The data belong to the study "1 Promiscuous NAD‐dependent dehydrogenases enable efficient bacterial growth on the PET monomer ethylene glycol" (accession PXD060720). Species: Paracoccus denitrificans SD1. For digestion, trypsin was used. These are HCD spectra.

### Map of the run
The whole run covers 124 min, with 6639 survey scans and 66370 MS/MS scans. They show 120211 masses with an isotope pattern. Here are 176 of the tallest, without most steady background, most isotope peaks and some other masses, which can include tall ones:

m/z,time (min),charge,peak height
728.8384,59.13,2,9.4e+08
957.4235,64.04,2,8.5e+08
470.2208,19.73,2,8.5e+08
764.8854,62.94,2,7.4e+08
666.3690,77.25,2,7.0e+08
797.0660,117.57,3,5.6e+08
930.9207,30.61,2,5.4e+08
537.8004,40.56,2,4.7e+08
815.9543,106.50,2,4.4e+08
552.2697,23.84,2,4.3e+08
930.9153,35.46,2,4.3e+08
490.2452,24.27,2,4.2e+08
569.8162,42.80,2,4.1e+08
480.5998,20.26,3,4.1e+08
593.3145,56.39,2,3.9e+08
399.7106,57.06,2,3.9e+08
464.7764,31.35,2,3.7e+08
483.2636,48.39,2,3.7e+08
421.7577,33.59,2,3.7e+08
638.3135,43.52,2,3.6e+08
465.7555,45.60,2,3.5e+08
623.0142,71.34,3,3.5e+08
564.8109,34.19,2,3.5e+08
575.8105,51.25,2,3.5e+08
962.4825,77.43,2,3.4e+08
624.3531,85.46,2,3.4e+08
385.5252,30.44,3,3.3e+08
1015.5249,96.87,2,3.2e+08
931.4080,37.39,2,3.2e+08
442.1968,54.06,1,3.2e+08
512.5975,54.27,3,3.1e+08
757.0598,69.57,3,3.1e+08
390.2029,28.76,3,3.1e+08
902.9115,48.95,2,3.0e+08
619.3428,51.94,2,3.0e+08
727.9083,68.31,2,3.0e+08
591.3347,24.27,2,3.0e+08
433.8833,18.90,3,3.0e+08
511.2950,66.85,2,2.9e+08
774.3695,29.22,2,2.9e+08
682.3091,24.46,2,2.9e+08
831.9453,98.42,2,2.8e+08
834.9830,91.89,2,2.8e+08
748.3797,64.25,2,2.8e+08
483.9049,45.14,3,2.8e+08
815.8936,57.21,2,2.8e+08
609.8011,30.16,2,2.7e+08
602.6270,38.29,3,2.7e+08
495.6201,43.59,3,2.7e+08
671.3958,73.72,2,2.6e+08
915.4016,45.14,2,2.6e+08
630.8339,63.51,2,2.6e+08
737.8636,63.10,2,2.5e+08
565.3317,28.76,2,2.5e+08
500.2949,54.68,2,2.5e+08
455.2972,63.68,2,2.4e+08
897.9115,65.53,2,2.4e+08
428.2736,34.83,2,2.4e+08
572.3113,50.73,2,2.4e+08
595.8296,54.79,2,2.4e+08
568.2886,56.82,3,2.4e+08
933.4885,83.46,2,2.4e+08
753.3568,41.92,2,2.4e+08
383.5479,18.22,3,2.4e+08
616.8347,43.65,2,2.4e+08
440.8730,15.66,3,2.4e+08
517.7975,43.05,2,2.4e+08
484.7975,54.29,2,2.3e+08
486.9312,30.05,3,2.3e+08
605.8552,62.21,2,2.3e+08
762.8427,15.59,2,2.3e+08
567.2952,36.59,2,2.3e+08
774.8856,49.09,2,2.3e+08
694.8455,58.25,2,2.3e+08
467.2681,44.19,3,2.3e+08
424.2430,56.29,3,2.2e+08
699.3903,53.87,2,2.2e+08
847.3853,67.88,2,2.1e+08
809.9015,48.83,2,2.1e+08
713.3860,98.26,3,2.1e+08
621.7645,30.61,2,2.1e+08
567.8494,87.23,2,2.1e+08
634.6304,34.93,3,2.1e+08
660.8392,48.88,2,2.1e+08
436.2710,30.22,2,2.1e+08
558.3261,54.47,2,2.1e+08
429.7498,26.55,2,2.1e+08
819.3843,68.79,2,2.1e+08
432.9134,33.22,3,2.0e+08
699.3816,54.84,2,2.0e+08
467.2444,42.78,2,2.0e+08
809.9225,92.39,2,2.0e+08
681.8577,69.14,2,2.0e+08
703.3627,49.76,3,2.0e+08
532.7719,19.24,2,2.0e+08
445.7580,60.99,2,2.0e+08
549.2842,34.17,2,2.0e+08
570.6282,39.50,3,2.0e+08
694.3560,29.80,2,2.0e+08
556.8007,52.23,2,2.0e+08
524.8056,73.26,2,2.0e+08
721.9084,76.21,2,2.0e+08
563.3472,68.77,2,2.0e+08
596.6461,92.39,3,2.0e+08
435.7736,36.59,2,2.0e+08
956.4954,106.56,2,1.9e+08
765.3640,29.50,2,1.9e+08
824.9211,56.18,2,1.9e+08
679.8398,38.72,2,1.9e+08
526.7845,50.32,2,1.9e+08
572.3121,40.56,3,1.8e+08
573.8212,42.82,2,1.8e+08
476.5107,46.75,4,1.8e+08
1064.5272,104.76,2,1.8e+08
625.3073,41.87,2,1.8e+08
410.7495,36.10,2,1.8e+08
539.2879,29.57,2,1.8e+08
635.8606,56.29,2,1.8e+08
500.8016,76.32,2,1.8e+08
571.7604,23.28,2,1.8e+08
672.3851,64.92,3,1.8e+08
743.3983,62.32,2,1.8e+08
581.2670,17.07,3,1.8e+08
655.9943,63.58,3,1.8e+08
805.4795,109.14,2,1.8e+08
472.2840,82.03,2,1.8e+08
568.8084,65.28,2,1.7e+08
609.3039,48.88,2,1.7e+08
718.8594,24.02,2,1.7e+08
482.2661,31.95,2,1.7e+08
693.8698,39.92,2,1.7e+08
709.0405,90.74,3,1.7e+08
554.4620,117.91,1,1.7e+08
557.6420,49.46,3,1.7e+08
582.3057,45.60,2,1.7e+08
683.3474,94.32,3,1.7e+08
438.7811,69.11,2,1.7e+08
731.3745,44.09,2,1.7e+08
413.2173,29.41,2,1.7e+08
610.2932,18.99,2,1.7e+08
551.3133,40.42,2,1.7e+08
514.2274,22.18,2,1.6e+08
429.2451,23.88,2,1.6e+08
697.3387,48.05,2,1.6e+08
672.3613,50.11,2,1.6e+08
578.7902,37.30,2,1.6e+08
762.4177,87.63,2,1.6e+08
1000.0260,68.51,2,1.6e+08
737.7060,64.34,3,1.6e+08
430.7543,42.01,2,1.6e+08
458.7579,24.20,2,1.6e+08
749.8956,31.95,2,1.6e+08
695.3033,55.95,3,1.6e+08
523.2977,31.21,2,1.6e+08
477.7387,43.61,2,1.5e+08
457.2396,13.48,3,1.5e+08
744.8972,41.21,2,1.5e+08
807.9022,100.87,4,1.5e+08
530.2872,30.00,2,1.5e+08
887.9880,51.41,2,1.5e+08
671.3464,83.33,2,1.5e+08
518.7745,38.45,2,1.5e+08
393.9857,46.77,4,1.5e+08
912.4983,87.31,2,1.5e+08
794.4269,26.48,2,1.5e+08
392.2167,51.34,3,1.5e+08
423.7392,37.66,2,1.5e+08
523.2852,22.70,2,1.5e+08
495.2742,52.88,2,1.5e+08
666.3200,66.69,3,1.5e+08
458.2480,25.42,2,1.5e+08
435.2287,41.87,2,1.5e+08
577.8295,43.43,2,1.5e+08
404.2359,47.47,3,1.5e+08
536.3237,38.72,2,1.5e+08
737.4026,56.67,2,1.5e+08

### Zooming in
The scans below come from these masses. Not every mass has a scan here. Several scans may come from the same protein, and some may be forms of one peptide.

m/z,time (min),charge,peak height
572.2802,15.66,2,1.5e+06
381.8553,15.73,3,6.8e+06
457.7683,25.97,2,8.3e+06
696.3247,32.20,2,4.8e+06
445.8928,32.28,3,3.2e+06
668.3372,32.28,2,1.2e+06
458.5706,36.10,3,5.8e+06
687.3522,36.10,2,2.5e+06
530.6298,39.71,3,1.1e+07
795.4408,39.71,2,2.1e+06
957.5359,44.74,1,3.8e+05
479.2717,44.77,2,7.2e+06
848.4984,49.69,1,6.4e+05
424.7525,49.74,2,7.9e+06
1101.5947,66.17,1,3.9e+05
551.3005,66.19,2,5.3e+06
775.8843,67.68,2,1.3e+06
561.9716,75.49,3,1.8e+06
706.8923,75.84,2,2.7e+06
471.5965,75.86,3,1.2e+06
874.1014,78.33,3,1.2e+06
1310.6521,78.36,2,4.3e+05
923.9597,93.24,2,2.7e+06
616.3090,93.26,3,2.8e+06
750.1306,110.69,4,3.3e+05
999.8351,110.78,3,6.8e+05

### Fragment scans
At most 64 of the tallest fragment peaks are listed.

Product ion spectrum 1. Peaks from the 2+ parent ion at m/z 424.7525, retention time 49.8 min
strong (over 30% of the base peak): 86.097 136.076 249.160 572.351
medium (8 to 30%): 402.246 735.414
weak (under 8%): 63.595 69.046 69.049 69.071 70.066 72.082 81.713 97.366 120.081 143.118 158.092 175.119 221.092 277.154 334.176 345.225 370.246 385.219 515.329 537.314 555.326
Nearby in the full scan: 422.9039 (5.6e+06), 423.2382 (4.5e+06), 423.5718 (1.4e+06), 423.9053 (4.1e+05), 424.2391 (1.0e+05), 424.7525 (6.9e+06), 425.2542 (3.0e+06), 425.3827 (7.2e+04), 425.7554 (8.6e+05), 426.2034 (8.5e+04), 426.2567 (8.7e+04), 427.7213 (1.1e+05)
Best candidate: IYGLGGLR - very strong, 99%
Peaks accounted for:
- immonium L/I, 86.097
- immonium Y, 136.076
- y1-NH3, 158.092
- y1, 175.119
- YG internal, 221.092
- a2, 249.160
- b2, 277.154
- b3, 334.176
- y3, 345.225
- y4-NH3, 385.219
- y4, 402.246
- y5, 515.329
- y6-NH3, 555.326
- y6, 572.351
- y7, 735.414

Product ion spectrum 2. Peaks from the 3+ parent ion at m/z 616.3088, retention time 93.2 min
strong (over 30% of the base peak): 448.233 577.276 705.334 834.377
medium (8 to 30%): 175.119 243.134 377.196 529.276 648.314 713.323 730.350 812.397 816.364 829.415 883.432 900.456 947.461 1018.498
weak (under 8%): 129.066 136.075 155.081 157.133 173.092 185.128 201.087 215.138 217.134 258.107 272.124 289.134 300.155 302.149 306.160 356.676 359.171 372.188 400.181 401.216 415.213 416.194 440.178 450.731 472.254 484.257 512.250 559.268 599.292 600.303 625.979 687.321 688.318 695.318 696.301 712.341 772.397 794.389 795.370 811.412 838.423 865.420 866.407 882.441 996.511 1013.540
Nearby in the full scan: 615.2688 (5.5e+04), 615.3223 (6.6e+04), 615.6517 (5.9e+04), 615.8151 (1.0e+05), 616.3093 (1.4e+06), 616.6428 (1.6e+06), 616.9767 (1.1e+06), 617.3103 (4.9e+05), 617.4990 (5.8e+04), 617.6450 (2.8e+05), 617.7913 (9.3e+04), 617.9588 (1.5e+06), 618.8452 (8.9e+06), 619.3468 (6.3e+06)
Best candidate: GPFNLSNVALEGAEAAMR - very strong, 99%
Peaks accounted for:
- GA internal, 129.066
- b2, 155.081
- AL-CO internal, 157.133
- AE-CO internal, 173.092
- y1, 175.119
- AL internal, 185.128
- AE internal, 201.087
- LE-CO internal, 215.138
- LE internal, 243.134
- EGA internal, 258.107
- AEA internal, 272.124
- y2-NH3, 289.134
- LEG internal, 300.155
- b3, 302.149
- y2, 306.160
- PFN internal, 359.171
- SNVA internal, 372.188
- y3, 377.196
- b4, 416.194
- y4, 448.233
- PFNL internal, 472.254
- b5-NH3, 512.250
- b5, 529.276
- y5-H2O, 559.268
- y5, 577.276
- y6, 648.314
- y7-H2O, 687.321
- y7, 705.334
- b7-H2O, 712.341
- b7-NH3, 713.323
- b7, 730.350
- b8-H2O, 811.412
- b8-NH3, 812.397
- y8-H2O, 816.364
- b8, 829.415
- y8, 834.377
- b9-H2O, 882.441
- b9-NH3, 883.432
- b9, 900.456
- y9, 947.461
- b10-NH3, 996.511
- b10, 1013.540
- y10, 1018.498

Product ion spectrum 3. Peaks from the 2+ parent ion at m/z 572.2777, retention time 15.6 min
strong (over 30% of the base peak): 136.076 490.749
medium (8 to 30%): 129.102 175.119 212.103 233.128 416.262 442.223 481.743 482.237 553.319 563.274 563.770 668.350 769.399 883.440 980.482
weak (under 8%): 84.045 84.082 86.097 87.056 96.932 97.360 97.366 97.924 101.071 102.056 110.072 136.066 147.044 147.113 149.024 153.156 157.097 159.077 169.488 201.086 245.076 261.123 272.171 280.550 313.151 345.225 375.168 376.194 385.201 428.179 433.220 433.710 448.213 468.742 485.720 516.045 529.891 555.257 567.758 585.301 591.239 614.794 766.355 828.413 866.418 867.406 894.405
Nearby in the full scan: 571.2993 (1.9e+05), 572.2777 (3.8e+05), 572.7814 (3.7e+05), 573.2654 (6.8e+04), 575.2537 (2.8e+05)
Best candidate: YPNTDHAGLR - very strong, 99%
Peaks accounted for:
- immonium L/I, 86.097
- immonium N, 87.056
- immonium H, 110.072
- immonium Y, 136.076
- y1, 175.119
- PN internal, 212.103
- a2, 233.128
- b2, 261.123
- PNT internal, 313.151
- y3, 345.225
- b3, 375.168
- y7-H2O^2+, 376.194
- y7^2+, 385.201
- y4, 416.262
- PNTD internal, 428.179
- y8-H2O^2+, 433.220
- y8-NH3^2+, 433.710
- y8^2+, 442.223
- y9-H2O^2+, 481.743
- y9-NH3^2+, 482.237
- y9^2+, 490.749
- y5, 553.319
- parent-H2O^2+, 563.274
- parent-NH3^2+, 563.770
- b5, 591.239
- y6, 668.350
- y7, 769.399
- y8-NH3, 866.418
- y8, 883.440
- y9, 980.482

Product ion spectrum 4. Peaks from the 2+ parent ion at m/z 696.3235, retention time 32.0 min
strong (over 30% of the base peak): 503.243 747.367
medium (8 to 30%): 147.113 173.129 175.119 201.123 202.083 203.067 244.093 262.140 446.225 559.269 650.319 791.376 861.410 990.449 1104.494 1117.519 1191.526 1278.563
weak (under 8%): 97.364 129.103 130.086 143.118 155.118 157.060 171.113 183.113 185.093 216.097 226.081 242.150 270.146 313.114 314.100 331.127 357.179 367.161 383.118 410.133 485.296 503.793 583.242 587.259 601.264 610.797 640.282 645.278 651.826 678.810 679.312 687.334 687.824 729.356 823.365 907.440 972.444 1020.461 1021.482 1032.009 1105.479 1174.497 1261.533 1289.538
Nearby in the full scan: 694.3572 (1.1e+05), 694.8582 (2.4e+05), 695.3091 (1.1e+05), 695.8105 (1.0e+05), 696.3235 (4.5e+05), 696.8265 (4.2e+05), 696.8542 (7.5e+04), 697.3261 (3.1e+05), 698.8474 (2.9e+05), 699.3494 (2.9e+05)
Best candidate: LSSNENPFGPSDK - very strong, 99%
Peaks accounted for:
- y1-H2O, 129.103
- y1-NH3, 130.086
- y1, 147.113
- a2, 173.129
- b2-H2O, 183.113
- PS internal, 185.093
- b2, 201.123
- SN internal, 202.083
- SD internal, 203.067
- NE-CO internal, 216.097
- NE-H2O internal, 226.081
- NE internal, 244.093
- y2, 262.140
- b3-H2O, 270.146
- SNE-H2O internal, 313.114
- SNE internal, 331.127
- y4, 446.225
- y5, 503.243
- y11-H2O^2+, 587.259
- PFGPSD internal, 601.264
- b6, 645.278
- y6, 650.319
- y7-H2O, 729.356
- y7, 747.367
- y8, 861.410
- y9-H2O, 972.444
- y9, 990.449
- y10, 1104.494
- y11-NH3, 1174.497
- y11, 1191.526
- y12-NH3, 1261.533
- y12, 1278.563

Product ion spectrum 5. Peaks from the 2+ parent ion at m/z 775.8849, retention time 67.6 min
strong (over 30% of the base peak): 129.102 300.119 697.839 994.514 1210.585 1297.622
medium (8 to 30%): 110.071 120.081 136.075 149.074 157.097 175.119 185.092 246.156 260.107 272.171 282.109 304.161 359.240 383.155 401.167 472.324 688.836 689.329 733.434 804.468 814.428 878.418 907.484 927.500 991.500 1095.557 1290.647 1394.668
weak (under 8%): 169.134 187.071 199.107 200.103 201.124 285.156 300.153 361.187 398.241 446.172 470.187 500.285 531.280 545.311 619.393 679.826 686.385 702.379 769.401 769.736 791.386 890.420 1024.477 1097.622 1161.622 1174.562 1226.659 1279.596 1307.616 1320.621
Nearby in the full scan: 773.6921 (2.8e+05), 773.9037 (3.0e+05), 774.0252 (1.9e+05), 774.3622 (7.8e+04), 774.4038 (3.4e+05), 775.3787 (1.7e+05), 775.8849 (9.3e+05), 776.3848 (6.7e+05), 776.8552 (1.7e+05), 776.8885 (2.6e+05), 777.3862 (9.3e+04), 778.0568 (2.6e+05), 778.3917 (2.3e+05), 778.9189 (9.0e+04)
Best candidate: GVPSDTSCANFILAR - strong, 90%
Peaks accounted for:
- immonium F, 120.081
- a2, 129.102
- b2, 157.097
- y1, 175.119
- PS internal, 185.092
- y2, 246.156
- PSD-H2O internal, 282.109
- PSD internal, 300.119
- y3, 359.240
- PSDT internal, 401.167
- y4, 472.324
- y5, 619.393
- y13-H2O^2+, 688.836
- y13-NH3^2+, 689.329
- y13^2+, 697.839
- y6, 733.434
- y7, 804.468
- y8, 907.484
- y9, 994.514
- y10, 1095.557
- y11, 1210.585
- y12, 1297.622
- y13, 1394.668

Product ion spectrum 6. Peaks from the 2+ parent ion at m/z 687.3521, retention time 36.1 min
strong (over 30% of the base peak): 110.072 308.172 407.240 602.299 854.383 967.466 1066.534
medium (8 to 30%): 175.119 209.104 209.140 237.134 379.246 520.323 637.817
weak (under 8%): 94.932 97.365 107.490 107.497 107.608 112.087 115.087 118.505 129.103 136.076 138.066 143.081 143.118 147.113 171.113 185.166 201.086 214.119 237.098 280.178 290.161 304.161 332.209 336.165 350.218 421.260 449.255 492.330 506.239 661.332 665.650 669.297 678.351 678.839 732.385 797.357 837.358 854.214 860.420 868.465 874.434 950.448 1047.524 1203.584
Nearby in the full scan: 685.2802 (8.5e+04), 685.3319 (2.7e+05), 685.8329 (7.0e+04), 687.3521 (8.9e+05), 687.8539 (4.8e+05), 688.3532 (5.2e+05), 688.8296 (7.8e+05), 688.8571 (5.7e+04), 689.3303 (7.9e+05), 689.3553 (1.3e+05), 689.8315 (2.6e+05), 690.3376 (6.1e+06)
Best candidate: VAHVIGQYMAER - very strong, 99%
Peaks accounted for:
- immonium H, 110.072
- immonium R-NH3, 112.087
- immonium Y, 136.076
- a2, 143.118
- b2, 171.113
- y1, 175.119
- AE internal, 201.086
- AH internal, 209.104
- HV-CO internal, 209.140
- HV internal, 237.134
- a3, 280.178
- b3-H2O, 290.161
- y2, 304.161
- b3, 308.172
- HVI internal, 350.218
- a4, 379.246
- b4, 407.240
- a5, 492.330
- y4, 506.239
- b5, 520.323
- y10^2+, 602.299
- y11^2+, 637.817
- y5, 669.297
- parent-H2O^2+, 678.351
- parent-NH3^2+, 678.839
- y6, 797.357
- y7-NH3, 837.358
- y7, 854.383
- b8, 868.465
- y8, 967.466
- y9, 1066.534
- y10, 1203.584

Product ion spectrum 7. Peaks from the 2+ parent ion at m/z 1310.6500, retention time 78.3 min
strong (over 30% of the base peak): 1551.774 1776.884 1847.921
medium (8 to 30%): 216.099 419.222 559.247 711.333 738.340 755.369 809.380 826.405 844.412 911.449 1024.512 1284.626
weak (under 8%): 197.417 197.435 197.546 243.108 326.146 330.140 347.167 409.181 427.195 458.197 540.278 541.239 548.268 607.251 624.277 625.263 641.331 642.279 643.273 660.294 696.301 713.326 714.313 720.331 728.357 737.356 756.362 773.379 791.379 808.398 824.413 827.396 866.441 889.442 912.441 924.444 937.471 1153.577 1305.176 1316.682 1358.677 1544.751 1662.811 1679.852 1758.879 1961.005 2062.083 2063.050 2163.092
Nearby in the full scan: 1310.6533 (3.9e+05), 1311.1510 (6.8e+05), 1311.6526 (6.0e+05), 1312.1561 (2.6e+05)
Best candidate: SQNQTTIAPQPGIMEISLYEGGASK - very strong, 99%
Peaks accounted for:
- b2, 216.099
- QN internal, 243.108
- b3, 330.140
- y5, 419.222
- b4, 458.197
- b5-H2O, 541.239
- y6, 548.268
- b5, 559.247
- PGIMEI internal, 641.331
- b6-H2O, 642.279
- b6-NH3, 643.273
- b6, 660.294
- y7, 711.333
- b7-H2O, 755.369
- b7-NH3, 756.362
- b7, 773.379
- y8, 824.413
- b8-H2O, 826.405
- b8-NH3, 827.396
- b8, 844.412
- y9, 911.449
- b9-NH3, 924.444
- y11, 1153.577
- y12, 1284.626
- y15, 1551.774
- y16-NH3, 1662.811
- y16, 1679.852
- y17-H2O, 1758.879
- y17, 1776.884
- y18, 1847.921
- y19, 1961.005
- y20, 2062.083
- y21, 2163.092

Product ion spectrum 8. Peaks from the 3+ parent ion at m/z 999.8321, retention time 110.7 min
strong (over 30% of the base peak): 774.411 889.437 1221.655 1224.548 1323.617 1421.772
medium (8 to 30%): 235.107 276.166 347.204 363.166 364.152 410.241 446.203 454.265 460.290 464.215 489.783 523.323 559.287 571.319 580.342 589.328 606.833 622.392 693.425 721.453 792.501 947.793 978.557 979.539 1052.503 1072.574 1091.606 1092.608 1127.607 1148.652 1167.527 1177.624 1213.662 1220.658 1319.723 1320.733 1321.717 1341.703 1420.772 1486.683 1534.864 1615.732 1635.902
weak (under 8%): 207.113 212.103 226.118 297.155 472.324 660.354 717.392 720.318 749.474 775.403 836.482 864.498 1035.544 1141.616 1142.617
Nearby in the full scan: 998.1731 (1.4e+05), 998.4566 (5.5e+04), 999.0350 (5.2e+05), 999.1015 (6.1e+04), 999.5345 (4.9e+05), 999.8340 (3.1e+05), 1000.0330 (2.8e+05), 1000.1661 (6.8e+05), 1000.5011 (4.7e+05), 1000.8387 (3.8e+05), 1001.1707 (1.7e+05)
Best candidate: AVPQAILVVDAAYAEYVGDYDGGAELATR - very strong, 99%
Peaks accounted for:
- y2, 276.166
- PQA internal, 297.155
- y3, 347.204
- YAE internal, 364.152
- PQAI internal, 410.241
- y4, 460.290
- PQAIL internal, 523.323
- y5-H2O, 571.319
- b6, 580.342
- y5, 589.328
- PQAILV internal, 622.392
- b7, 693.425
- y7, 717.392
- y8, 774.411
- b8, 792.501
- y9, 889.437
- y10, 1052.503
- b12, 1148.652
- y11, 1167.527
- y12, 1224.548
- y13, 1323.617
- y14, 1486.683
- y15, 1615.732
Likely also present: AYQTLTVEIDDYIALIR (2+, m/z 999.04): b2 235.107, b3 363.166, b4 464.215, y4 472.324, y9 1091.606, y10 1220.658, y11 1319.723, y12 1420.772

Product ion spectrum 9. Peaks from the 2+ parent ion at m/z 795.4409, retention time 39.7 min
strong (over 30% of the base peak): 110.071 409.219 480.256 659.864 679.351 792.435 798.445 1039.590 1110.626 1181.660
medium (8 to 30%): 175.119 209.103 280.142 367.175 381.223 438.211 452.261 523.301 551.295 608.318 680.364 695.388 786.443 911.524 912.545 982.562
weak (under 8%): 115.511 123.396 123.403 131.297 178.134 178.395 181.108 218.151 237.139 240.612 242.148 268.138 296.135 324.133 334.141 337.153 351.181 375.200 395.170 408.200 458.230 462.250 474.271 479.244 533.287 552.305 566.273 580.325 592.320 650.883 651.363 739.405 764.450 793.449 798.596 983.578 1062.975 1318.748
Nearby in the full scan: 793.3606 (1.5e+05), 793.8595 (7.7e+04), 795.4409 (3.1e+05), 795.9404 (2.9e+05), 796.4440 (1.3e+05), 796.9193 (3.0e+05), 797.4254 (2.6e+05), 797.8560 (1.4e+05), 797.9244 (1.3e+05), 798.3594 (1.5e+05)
Best candidate: ISAHAAGAIPVQVAER - very strong, 99%
Peaks accounted for:
- immonium H, 110.071
- y1, 175.119
- AH-CO internal, 181.108
- AH internal, 209.103
- GAI internal, 242.148
- AHA internal, 280.142
- SAH internal, 296.135
- SAHA internal, 367.175
- y3, 375.200
- a4, 381.223
- b4, 409.219
- a5, 452.261
- b5-H2O, 462.250
- y4, 474.271
- b5, 480.256
- a6, 523.301
- b6-H2O, 533.287
- b6, 551.295
- b7, 608.318
- y13^2+, 659.864
- b8, 679.351
- y14^2+, 695.388
- parent-H2O^2+, 786.443
- b9, 792.435
- y7, 798.445
- y8, 911.524
- y9, 982.562
- y10, 1039.590
- y11, 1110.626
- y12, 1181.660

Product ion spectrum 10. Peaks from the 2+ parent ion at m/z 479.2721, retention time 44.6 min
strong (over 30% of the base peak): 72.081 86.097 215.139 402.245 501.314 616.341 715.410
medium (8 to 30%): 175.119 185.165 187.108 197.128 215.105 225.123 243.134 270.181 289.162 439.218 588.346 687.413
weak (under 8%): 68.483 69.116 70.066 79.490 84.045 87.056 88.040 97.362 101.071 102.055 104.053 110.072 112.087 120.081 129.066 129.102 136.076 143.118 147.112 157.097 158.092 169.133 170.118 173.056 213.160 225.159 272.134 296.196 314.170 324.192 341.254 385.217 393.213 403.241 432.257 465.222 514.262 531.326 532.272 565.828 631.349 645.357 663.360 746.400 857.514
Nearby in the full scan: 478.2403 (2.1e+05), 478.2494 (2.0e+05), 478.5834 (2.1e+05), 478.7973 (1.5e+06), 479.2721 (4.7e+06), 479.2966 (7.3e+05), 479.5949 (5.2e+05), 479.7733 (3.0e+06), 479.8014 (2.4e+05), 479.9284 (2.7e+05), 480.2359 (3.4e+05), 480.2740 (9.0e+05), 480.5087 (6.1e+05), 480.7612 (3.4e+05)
Best candidate: EIVDVLNR - very strong, 99%
Peaks accounted for:
- immonium V, 72.081
- immonium E-H2O, 84.045
- immonium L/I, 86.097
- immonium N, 87.056
- immonium D, 88.040
- a1, 102.055
- immonium R-NH3, 112.087
- y1-NH3, 158.092
- y1, 175.119
- IV-CO internal, 185.165
- VD-CO internal, 187.108
- IV internal, 213.160
- VD internal, 215.105
- a2, 215.139
- b2-H2O, 225.123
- b2, 243.134
- y2-NH3, 272.134
- y2, 289.162
- VDV internal, 314.170
- b3-H2O, 324.192
- y3-NH3, 385.217
- y3, 402.245
- b4-H2O, 439.218
- y4, 501.314
- y5, 616.341
- y6, 715.410

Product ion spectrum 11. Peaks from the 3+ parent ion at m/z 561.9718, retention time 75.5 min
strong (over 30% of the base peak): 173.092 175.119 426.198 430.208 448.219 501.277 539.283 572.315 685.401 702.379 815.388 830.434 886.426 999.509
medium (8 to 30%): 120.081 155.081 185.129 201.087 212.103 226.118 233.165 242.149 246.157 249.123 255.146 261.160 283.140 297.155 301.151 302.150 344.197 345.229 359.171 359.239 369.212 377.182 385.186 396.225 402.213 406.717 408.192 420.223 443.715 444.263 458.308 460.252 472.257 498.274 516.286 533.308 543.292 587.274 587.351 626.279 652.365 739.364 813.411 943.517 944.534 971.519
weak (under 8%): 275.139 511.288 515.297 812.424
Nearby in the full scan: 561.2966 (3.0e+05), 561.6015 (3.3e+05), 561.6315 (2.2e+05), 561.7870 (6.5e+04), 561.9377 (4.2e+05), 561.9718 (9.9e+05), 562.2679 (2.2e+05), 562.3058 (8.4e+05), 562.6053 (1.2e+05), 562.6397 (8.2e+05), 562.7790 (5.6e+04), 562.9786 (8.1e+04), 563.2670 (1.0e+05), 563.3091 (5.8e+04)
Best candidate: DRVTDIDALIAGATPR - very strong, 99%
Peaks accounted for:
- y1, 175.119
- IAG internal, 242.149
- y2-NH3, 255.146
- AGAT internal, 301.151
- b7^2+, 408.192
- b8^2+, 443.715
- b4, 472.257
- y5, 501.277
- y6, 572.315
- b5, 587.274
- y7, 685.401
- b7, 815.388
- b8, 886.426
- a9, 971.519
- b9, 999.509

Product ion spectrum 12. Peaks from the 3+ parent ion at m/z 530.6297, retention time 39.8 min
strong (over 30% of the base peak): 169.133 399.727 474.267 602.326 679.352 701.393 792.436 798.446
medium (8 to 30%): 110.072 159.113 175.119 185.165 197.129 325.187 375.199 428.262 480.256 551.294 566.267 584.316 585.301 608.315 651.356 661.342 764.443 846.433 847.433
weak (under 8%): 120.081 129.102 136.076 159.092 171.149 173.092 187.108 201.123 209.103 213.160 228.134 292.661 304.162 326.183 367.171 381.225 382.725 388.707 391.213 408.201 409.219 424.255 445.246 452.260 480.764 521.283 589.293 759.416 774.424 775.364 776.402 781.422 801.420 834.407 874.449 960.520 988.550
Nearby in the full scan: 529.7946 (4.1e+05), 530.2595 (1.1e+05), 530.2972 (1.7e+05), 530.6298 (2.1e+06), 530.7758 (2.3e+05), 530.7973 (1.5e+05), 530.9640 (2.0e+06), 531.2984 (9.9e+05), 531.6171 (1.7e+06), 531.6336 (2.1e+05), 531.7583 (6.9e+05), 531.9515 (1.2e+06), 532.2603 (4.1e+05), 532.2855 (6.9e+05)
The same neutral mass as scan 9, at another charge and at about the same time. Shared peaks include that scan's b6, b7, b8, b9, y1, y3, y4 and y7.
Best candidate: ISAHAAGAIPVQVAER - very strong, 99%
Peaks accounted for:
- immonium H, 110.072
- PV-CO internal, 169.133
- y1, 175.119
- PV internal, 197.129
- b2, 201.123
- AH internal, 209.103
- VQ internal, 228.134
- y5-H2O^2+, 292.661
- y2, 304.162
- PVQ internal, 325.187
- SAHA internal, 367.171
- y3, 375.199
- a4, 381.225
- b4-H2O, 391.213
- y7^2+, 399.727
- b4, 409.219
- PVQV internal, 424.255
- b10^2+, 445.246
- a5, 452.260
- y4, 474.267
- b5, 480.256
- b6, 551.294
- y5-H2O, 584.316
- y5-NH3, 585.301
- y5, 602.326
- b7, 608.315
- y13-NH3^2+, 651.356
- b8-H2O, 661.342
- b8, 679.352
- y6, 701.393
- a9, 764.443
- b9-H2O, 774.424
- y7-NH3, 781.422
- b9, 792.436
- y7, 798.446
- b11, 988.550

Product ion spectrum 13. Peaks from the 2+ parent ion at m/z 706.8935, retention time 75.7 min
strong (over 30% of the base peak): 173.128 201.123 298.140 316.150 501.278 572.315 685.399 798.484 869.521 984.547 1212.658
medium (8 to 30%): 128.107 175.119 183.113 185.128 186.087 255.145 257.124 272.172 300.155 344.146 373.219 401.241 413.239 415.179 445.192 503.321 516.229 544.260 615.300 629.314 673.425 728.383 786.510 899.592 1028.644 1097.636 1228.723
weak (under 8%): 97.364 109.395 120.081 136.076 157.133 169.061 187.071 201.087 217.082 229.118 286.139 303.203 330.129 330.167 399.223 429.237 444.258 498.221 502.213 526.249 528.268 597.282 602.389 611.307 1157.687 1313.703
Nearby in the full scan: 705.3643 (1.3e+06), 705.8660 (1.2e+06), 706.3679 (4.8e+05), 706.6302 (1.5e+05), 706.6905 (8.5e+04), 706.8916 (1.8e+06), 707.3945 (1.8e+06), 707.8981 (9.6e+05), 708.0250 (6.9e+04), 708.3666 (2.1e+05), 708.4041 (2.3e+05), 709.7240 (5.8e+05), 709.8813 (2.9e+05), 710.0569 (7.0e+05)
Compared with scan 11, the neutral mass is about 271.12 Da lighter. The peaks in common include scan 11's y1, y5, y6 and y7. Moved by the same mass: that scan's b5 to 316.150 (b3 here), b7 to 544.260 (b5 here), b8 to 615.300 (b6 here), b9 to 728.383 (b7 here).
Best candidate: VTDIDALIAGATPR - very strong, 99%
Peaks accounted for:
- AL-CO internal, 157.133
- a2, 173.128
- y1, 175.119
- b2-H2O, 183.113
- AL internal, 185.128
- DA internal, 187.071
- b2, 201.123
- TD internal, 217.082
- DI internal, 229.118
- y2-NH3, 255.145
- y2, 272.172
- b3-H2O, 298.140
- IDA internal, 300.155
- b3, 316.150
- TDI internal, 330.167
- DID internal, 344.146
- y3, 373.219
- a4, 401.241
- IDAL internal, 413.239
- DIDA internal, 415.179
- b4, 429.237
- y4, 444.258
- TDID internal, 445.192
- y5, 501.278
- b5-H2O, 526.249
- b5, 544.260
- y6, 572.315
- b6-H2O, 597.282
- b6, 615.300
- y7, 685.399
- b7, 728.383
- y8, 798.484
- y9, 869.521
- y10, 984.547
- y11, 1097.636
- y12, 1212.658
- y13, 1313.703

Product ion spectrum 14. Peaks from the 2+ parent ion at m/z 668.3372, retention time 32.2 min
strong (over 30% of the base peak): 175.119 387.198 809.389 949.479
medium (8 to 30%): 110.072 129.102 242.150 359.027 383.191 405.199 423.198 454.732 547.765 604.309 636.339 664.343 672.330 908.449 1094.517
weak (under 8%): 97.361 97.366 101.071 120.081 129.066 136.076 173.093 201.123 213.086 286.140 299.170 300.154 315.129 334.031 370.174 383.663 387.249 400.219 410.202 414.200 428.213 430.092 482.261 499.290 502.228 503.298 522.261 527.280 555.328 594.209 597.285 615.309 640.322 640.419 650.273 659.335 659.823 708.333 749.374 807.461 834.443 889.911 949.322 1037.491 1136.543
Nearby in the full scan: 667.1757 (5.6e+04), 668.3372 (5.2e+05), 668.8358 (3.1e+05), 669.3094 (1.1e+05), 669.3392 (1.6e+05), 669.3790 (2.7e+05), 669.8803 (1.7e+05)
Best candidate: GAIGEVHGLDPDR - very strong, 99%
Peaks accounted for:
- a2, 101.071
- immonium H, 110.072
- b2, 129.066
- y1, 175.119
- DP internal, 213.086
- b3, 242.150
- GEV internal, 286.140
- b4, 299.170
- IGE internal, 300.154
- y3-NH3, 370.174
- GLDP internal, 383.191
- y3, 387.198
- a5, 400.219
- y7^2+, 405.199
- b5-H2O, 410.202
- GEVH internal, 423.198
- b5, 428.213
- y8^2+, 454.732
- a6, 499.290
- y4, 502.228
- b6, 527.280
- y10^2+, 547.765
- y11^2+, 604.309
- y5, 615.309
- parent-H2O^2+, 659.335
- parent-NH3^2+, 659.823
- b7, 664.343
- y6, 672.330
- y7, 809.389
- b9, 834.443
- y8, 908.449
- b10, 949.479
- y9, 1037.491
- y10, 1094.517

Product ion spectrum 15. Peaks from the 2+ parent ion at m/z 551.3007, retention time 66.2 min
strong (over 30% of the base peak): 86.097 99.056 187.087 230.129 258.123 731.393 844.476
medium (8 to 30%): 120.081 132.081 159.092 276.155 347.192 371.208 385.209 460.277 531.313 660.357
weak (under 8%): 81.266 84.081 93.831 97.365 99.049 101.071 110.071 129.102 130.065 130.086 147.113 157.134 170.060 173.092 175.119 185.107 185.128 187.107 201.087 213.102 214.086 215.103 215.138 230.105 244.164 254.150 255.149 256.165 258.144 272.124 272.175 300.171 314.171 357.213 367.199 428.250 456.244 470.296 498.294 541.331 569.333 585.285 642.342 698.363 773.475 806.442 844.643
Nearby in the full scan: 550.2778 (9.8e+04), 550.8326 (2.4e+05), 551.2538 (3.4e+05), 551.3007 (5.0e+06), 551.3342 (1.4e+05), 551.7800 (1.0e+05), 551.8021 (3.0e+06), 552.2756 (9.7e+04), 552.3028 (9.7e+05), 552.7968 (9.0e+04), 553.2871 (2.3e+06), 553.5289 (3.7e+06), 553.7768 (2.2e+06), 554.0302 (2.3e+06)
Best candidate: AWLAEALAEK - very strong, 99%
Peaks accounted for:
- immonium K-NH3, 84.081
- immonium L/I, 86.097
- y1-H2O, 129.102
- y1-NH3, 130.086
- y1, 147.113
- LA-CO internal, 157.134
- immonium W, 159.092
- AE-CO internal, 173.092
- LA internal, 185.128
- AE internal, 201.087
- a2, 230.129
- ALA internal, 256.165
- b2, 258.123
- y2-H2O, 258.144
- AEA internal, 272.124
- WL-CO internal, 272.175
- y2, 276.155
- WL internal, 300.171
- LAE internal, 314.171
- y3, 347.192
- b3, 371.208
- LAEA internal, 385.209
- y4, 460.277
- y5, 531.313
- y6-H2O, 642.342
- y6, 660.357
- y7, 731.393
- y8, 844.476

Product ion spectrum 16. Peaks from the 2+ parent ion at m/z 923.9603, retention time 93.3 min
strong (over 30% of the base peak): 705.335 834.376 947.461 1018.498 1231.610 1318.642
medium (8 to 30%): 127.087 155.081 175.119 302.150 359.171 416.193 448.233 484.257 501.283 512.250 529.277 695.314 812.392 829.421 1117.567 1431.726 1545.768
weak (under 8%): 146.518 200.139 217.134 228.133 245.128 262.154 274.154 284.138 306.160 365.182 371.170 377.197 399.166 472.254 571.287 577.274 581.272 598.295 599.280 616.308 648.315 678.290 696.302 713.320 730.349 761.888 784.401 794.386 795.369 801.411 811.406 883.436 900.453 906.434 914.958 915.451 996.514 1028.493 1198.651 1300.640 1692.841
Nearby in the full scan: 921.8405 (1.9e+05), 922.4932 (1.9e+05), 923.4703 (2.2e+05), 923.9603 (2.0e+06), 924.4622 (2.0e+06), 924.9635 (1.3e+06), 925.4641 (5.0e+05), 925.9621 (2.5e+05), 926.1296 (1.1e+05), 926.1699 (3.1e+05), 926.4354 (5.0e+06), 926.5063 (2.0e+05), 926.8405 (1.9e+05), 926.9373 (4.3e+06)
Same neutral mass as scan 2, at another charge and at about the same time. Shared peaks include scan 2's y3, y4, y5, y6, y7, y8, y9 and y10.
Best candidate: GPFNLSNVALEGAEAAMR - very strong, 99%
Peaks accounted for:
- a2, 127.087
- b2, 155.081
- y1, 175.119
- NL-CO internal, 200.139
- PF-CO internal, 217.134
- NL internal, 228.133
- PF internal, 245.128
- a3, 274.154
- b3-H2O, 284.138
- b3, 302.150
- y2, 306.160
- PFN internal, 359.171
- y3, 377.197
- b4-NH3, 399.166
- b4, 416.193
- y4, 448.233
- PFNL internal, 472.254
- a5, 501.283
- b5-NH3, 512.250
- b5, 529.277
- y5, 577.274
- b6-H2O, 598.295
- b6-NH3, 599.280
- b6, 616.308
- y6, 648.315
- y7, 705.335
- b7-NH3, 713.320
- b7, 730.349
- b8-H2O, 811.406
- b8-NH3, 812.392
- b8, 829.421
- y8, 834.376
- b9-NH3, 883.436
- b9, 900.453
- parent-H2O^2+, 914.958
- parent-NH3^2+, 915.451
- y9, 947.461
- b10-NH3, 996.514
- y10, 1018.498
- y11, 1117.567
- y12, 1231.610
- y13-H2O, 1300.640
- y13, 1318.642
- y14, 1431.726
- y15, 1545.768
- y16, 1692.841

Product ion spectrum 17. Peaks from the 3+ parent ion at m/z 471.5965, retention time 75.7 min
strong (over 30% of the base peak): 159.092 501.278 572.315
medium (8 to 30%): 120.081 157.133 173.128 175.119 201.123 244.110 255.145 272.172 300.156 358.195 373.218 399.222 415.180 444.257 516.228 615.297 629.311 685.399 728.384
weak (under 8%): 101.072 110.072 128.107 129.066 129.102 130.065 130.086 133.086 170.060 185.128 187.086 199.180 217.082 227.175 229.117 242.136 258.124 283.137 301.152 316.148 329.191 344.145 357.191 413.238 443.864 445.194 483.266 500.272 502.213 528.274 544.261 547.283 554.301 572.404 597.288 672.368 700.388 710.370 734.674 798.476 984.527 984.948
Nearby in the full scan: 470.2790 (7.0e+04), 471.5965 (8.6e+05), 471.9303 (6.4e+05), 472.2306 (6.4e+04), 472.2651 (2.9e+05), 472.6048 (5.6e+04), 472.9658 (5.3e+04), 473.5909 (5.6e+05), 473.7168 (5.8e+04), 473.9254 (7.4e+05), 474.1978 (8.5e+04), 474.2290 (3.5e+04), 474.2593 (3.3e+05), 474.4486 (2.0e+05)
The same neutral mass as scan 13, at another charge and at about the same time. The peaks in common include scan 13's y1, y2, y3, y4, y5, y6, y7 and y8.
Best candidate: VTDIDALIAGATPR - very strong, 99%
Peaks accounted for:
- AG-CO internal, 101.072
- AG internal, 129.066
- AL-CO internal, 157.133
- a2, 173.128
- y1, 175.119
- AL internal, 185.128
- LI-CO internal, 199.180
- b2, 201.123
- TD internal, 217.082
- LI internal, 227.175
- DI internal, 229.117
- y5-H2O^2+, 242.136
- y2-NH3, 255.145
- y2, 272.172
- IDA internal, 300.156
- AGAT internal, 301.152
- b3, 316.148
- DID internal, 344.145
- y3, 373.218
- IDAL internal, 413.238
- DIDA internal, 415.180
- y4, 444.257
- TDID internal, 445.194
- y5-H2O, 483.266
- y5, 501.278
- b5, 544.261
- y6-H2O, 554.301
- y6, 572.315
- b6-H2O, 597.288
- b6, 615.297
- y7, 685.399
- a7, 700.388
- b7-H2O, 710.370
- b7, 728.384
- y8, 798.476

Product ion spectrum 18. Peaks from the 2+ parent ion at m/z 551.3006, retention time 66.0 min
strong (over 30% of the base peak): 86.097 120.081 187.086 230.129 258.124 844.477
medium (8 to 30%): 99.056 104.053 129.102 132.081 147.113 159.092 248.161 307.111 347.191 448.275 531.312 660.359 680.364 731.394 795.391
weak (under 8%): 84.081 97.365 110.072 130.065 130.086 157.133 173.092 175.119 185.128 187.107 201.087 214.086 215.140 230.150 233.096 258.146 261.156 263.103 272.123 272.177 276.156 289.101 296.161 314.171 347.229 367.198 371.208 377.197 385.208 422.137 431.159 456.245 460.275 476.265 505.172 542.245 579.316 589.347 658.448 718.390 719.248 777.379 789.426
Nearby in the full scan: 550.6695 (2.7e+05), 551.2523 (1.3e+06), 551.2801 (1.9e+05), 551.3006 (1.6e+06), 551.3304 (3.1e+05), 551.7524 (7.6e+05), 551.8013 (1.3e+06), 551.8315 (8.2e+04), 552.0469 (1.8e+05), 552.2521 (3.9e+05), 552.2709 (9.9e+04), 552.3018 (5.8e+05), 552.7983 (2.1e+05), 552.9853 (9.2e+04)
Same precursor as scan 15 and at about the same time. The peaks in common include that scan's y1, y2, y3, y4, y5, y6, y7 and y8.
Best candidate: AWLAEALAEK - very strong, 99%
Peaks accounted for:
- immonium K-NH3, 84.081
- immonium L/I, 86.097
- y1-H2O, 129.102
- y1-NH3, 130.086
- y1, 147.113
- immonium W, 159.092
- a2, 230.129
- b2, 258.124
- y2-H2O, 258.146
- AEA internal, 272.123
- y2, 276.156
- LAE-H2O internal, 296.161
- LAE internal, 314.171
- y3, 347.191
- b3, 371.208
- LAEA internal, 385.208
- y4, 460.275
- y5, 531.312
- y6, 660.359
- y7, 731.394
- y8, 844.477

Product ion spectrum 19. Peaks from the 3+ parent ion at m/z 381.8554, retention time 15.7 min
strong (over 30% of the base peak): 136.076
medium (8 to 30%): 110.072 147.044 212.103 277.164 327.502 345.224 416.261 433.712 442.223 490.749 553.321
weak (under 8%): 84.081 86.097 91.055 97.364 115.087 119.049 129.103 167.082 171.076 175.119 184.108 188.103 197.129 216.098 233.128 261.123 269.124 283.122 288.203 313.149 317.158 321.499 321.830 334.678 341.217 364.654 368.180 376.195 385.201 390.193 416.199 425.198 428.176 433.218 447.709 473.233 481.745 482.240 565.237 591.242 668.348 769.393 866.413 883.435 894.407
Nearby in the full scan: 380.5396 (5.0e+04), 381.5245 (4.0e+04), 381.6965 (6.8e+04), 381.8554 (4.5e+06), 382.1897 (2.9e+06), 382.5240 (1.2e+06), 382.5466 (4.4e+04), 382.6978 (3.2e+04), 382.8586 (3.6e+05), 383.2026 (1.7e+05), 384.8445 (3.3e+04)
The same neutral mass as scan 3, at another charge and at about the same time. The peaks in common include that scan's y4, y5, y6, y7, y7^2+, y8, y8^2+ and y9^2+.
Best candidate: YPNTDHAGLR - very strong, 99%
Peaks accounted for:
- immonium L/I, 86.097
- immonium H, 110.072
- immonium Y, 136.076
- y1, 175.119
- PN-CO internal, 184.108
- NT-CO internal, 188.103
- PN internal, 212.103
- NT internal, 216.098
- a2, 233.128
- b2, 261.123
- y5^2+, 277.164
- y2, 288.203
- PNT internal, 313.149
- y9^3+, 327.502
- y6^2+, 334.678
- y3, 345.224
- b6^2+, 364.654
- y7-H2O^2+, 376.195
- y7^2+, 385.201
- y4, 416.261
- PNTD internal, 428.176
- y8-H2O^2+, 433.218
- y8-NH3^2+, 433.712
- y8^2+, 442.223
- y9-H2O^2+, 481.745
- y9-NH3^2+, 482.240
- y9^2+, 490.749
- y5, 553.321
- PNTDH internal, 565.237
- b5, 591.242
- y6, 668.348
- y7, 769.393
- y8-NH3, 866.413
- y8, 883.435

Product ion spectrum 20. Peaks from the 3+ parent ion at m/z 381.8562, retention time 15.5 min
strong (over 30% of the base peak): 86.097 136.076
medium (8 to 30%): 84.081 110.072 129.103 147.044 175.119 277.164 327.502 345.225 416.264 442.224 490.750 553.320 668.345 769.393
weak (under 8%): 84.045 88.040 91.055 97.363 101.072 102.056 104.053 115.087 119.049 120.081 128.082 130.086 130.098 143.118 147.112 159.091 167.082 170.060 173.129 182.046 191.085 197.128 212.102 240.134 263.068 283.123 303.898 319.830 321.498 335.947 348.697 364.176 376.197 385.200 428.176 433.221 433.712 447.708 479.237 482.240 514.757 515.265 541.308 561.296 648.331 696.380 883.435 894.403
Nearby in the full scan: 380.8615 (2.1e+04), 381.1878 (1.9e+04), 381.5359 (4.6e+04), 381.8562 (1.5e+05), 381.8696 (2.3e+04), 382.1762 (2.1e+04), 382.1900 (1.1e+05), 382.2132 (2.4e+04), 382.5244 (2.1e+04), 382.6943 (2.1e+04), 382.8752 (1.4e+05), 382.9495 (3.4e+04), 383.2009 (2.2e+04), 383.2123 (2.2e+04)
Same precursor as scan 19 and at about the same time. Recurring here: scan 19's y5^2+, y6, y7, y7^2+, y8, y8^2+, y9^2+ and y9^3+.
Best candidate: YPNTDHAGLR - very strong, 99%
Peaks accounted for:
- immonium L/I, 86.097
- immonium D, 88.040
- immonium H, 110.072
- immonium Y, 136.076
- y1, 175.119
- PN internal, 212.102
- y5^2+, 277.164
- y9^3+, 327.502
- y3, 345.225
- y7-H2O^2+, 376.197
- y7^2+, 385.200
- y4, 416.264
- PNTD internal, 428.176
- y8-H2O^2+, 433.221
- y8-NH3^2+, 433.712
- y8^2+, 442.224
- y9-NH3^2+, 482.240
- y9^2+, 490.750
- y5, 553.320
- y6, 668.345
- y7, 769.393
- y8, 883.435

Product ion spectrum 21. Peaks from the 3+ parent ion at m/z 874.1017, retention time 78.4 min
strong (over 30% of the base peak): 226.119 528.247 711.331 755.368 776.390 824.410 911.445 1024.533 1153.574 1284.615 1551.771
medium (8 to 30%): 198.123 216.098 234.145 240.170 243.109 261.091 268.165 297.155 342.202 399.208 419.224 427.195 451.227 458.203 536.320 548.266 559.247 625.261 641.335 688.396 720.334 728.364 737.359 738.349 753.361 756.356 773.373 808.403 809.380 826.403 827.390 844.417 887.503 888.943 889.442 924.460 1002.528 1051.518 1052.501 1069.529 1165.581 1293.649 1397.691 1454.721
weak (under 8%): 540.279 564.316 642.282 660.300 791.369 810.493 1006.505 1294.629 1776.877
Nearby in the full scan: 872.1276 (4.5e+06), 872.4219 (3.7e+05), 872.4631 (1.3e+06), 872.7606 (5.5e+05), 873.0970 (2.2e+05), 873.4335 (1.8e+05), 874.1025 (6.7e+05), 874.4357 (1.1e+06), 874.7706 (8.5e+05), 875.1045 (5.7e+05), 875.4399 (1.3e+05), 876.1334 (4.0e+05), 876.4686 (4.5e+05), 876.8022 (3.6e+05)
Same neutral mass as scan 7, in a different charge state and at about the same time. The peaks in common include that scan's y6, y7, y8, y9, y11, y12, y15 and y17.
Best candidate: SQNQTTIAPQPGIMEISLYEGGASK - very strong, 99%
Peaks accounted for:
- PQ-CO internal, 198.123
- b2, 216.098
- PQ internal, 226.119
- y2, 234.145
- QN internal, 243.109
- ME internal, 261.091
- PGI internal, 268.165
- APQ internal, 297.155
- PGIM internal, 399.208
- y5, 419.224
- b4, 458.203
- PGIME internal, 528.247
- y6, 548.266
- b5, 559.247
- PGIMEI internal, 641.335
- b6-H2O, 642.282
- b6, 660.300
- y7, 711.331
- b7-H2O, 755.368
- b7-NH3, 756.356
- b7, 773.373
- y15^2+, 776.390
- y8, 824.410
- b8-H2O, 826.403
- b8-NH3, 827.390
- b8, 844.417
- y17^2+, 888.943
- y17^2+ isotope, 889.442
- y9, 911.445
- y18^2+, 924.460
- y10, 1024.533
- b10-H2O, 1051.518
- b10-NH3, 1052.501
- b10, 1069.529
- y11, 1153.574
- y12, 1284.615
- y13, 1397.691
- y14, 1454.721
- y15, 1551.771
- y17, 1776.877

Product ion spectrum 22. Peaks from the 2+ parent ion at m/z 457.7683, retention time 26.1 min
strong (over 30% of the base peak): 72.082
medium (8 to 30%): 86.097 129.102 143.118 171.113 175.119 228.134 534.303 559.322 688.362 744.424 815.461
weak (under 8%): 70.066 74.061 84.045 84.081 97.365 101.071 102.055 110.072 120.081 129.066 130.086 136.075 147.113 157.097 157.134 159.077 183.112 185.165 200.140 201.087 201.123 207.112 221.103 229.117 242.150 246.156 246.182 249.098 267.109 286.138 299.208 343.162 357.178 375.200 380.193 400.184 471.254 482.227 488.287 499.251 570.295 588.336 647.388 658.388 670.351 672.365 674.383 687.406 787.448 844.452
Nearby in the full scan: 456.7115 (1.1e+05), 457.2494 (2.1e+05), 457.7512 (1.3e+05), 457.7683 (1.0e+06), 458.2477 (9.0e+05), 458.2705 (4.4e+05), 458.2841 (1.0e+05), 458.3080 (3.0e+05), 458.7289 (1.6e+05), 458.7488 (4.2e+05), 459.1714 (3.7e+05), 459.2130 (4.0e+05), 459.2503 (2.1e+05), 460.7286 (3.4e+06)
Best candidate: VAGVENVVK - very strong, 99%
Peaks accounted for:
- immonium V, 72.082
- immonium E-H2O, 84.045
- immonium K-NH3, 84.081
- AG-CO internal, 101.071
- immonium E, 102.055
- AG internal, 129.066
- y1-H2O, 129.102
- y1-NH3, 130.086
- a2, 143.118
- y1, 147.113
- GV internal, 157.097
- b2, 171.113
- a3, 200.140
- VE-CO internal, 201.123
- b3, 228.134
- VE internal, 229.117
- y2, 246.182
- GVE internal, 286.138
- VEN internal, 343.162
- AGVE internal, 357.178
- GVEN internal, 400.184
- y5, 588.336
- y6, 687.406
- y7, 744.424
- y8, 815.461

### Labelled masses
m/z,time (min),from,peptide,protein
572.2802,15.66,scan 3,YPNTDHAGLR,hisC
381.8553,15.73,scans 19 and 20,YPNTDHAGLR,hisC
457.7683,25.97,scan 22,VAGVENVVK,hisC
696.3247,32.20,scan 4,LSSNENPFGPSDK,hisC
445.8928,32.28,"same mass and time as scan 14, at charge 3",GAIGEVHGLDPDR,hisC
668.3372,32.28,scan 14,GAIGEVHGLDPDR,hisC
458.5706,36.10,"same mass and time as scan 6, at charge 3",VAHVIGQYMAER,hisC
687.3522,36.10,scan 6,VAHVIGQYMAER,hisC
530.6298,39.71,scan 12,ISAHAAGAIPVQVAER,hisC
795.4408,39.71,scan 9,ISAHAAGAIPVQVAER,hisC
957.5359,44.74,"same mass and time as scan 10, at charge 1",EIVDVLNR,hisC
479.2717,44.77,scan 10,EIVDVLNR,hisC
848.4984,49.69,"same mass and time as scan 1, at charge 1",IYGLGGLR,hisC
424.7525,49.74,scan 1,IYGLGGLR,hisC
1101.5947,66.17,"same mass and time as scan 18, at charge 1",AWLAEALAEK,hisC
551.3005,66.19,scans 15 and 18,AWLAEALAEK,hisC
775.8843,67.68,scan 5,GVPSDTSCANFILAR,hisC
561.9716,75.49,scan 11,DRVTDIDALIAGATPR,hisC
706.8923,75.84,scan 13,VTDIDALIAGATPR,hisC
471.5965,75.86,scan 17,VTDIDALIAGATPR,hisC
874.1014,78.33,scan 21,SQNQTTIAPQPGIMEISLYEGGASK,hisC
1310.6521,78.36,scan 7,SQNQTTIAPQPGIMEISLYEGGASK,hisC
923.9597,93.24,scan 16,GPFNLSNVALEGAEAAMR,hisC
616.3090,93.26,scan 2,GPFNLSNVALEGAEAAMR,hisC
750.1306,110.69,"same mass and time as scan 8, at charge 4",AVPQAILVVDAAYAEYVGDYDGGAELATR,hisC
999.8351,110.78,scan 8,AVPQAILVVDAAYAEYVGDYDGGAELATR,hisC

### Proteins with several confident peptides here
- Scans 1, 2, 3, 4, 5, 6, 7, 8, 9, 10, 11, 12, 13, 14, 15, 16, 17, 18, 19, 20, 21 and 22: 15 peptides of Histidinol-phosphate aminotransferase (hisC, Q51687). These scans cover residues 2-48, 63-85, 122-153, 181-209, 222-229, 238-245, 248-265, 282-306 and 352-363 of its 367 residues.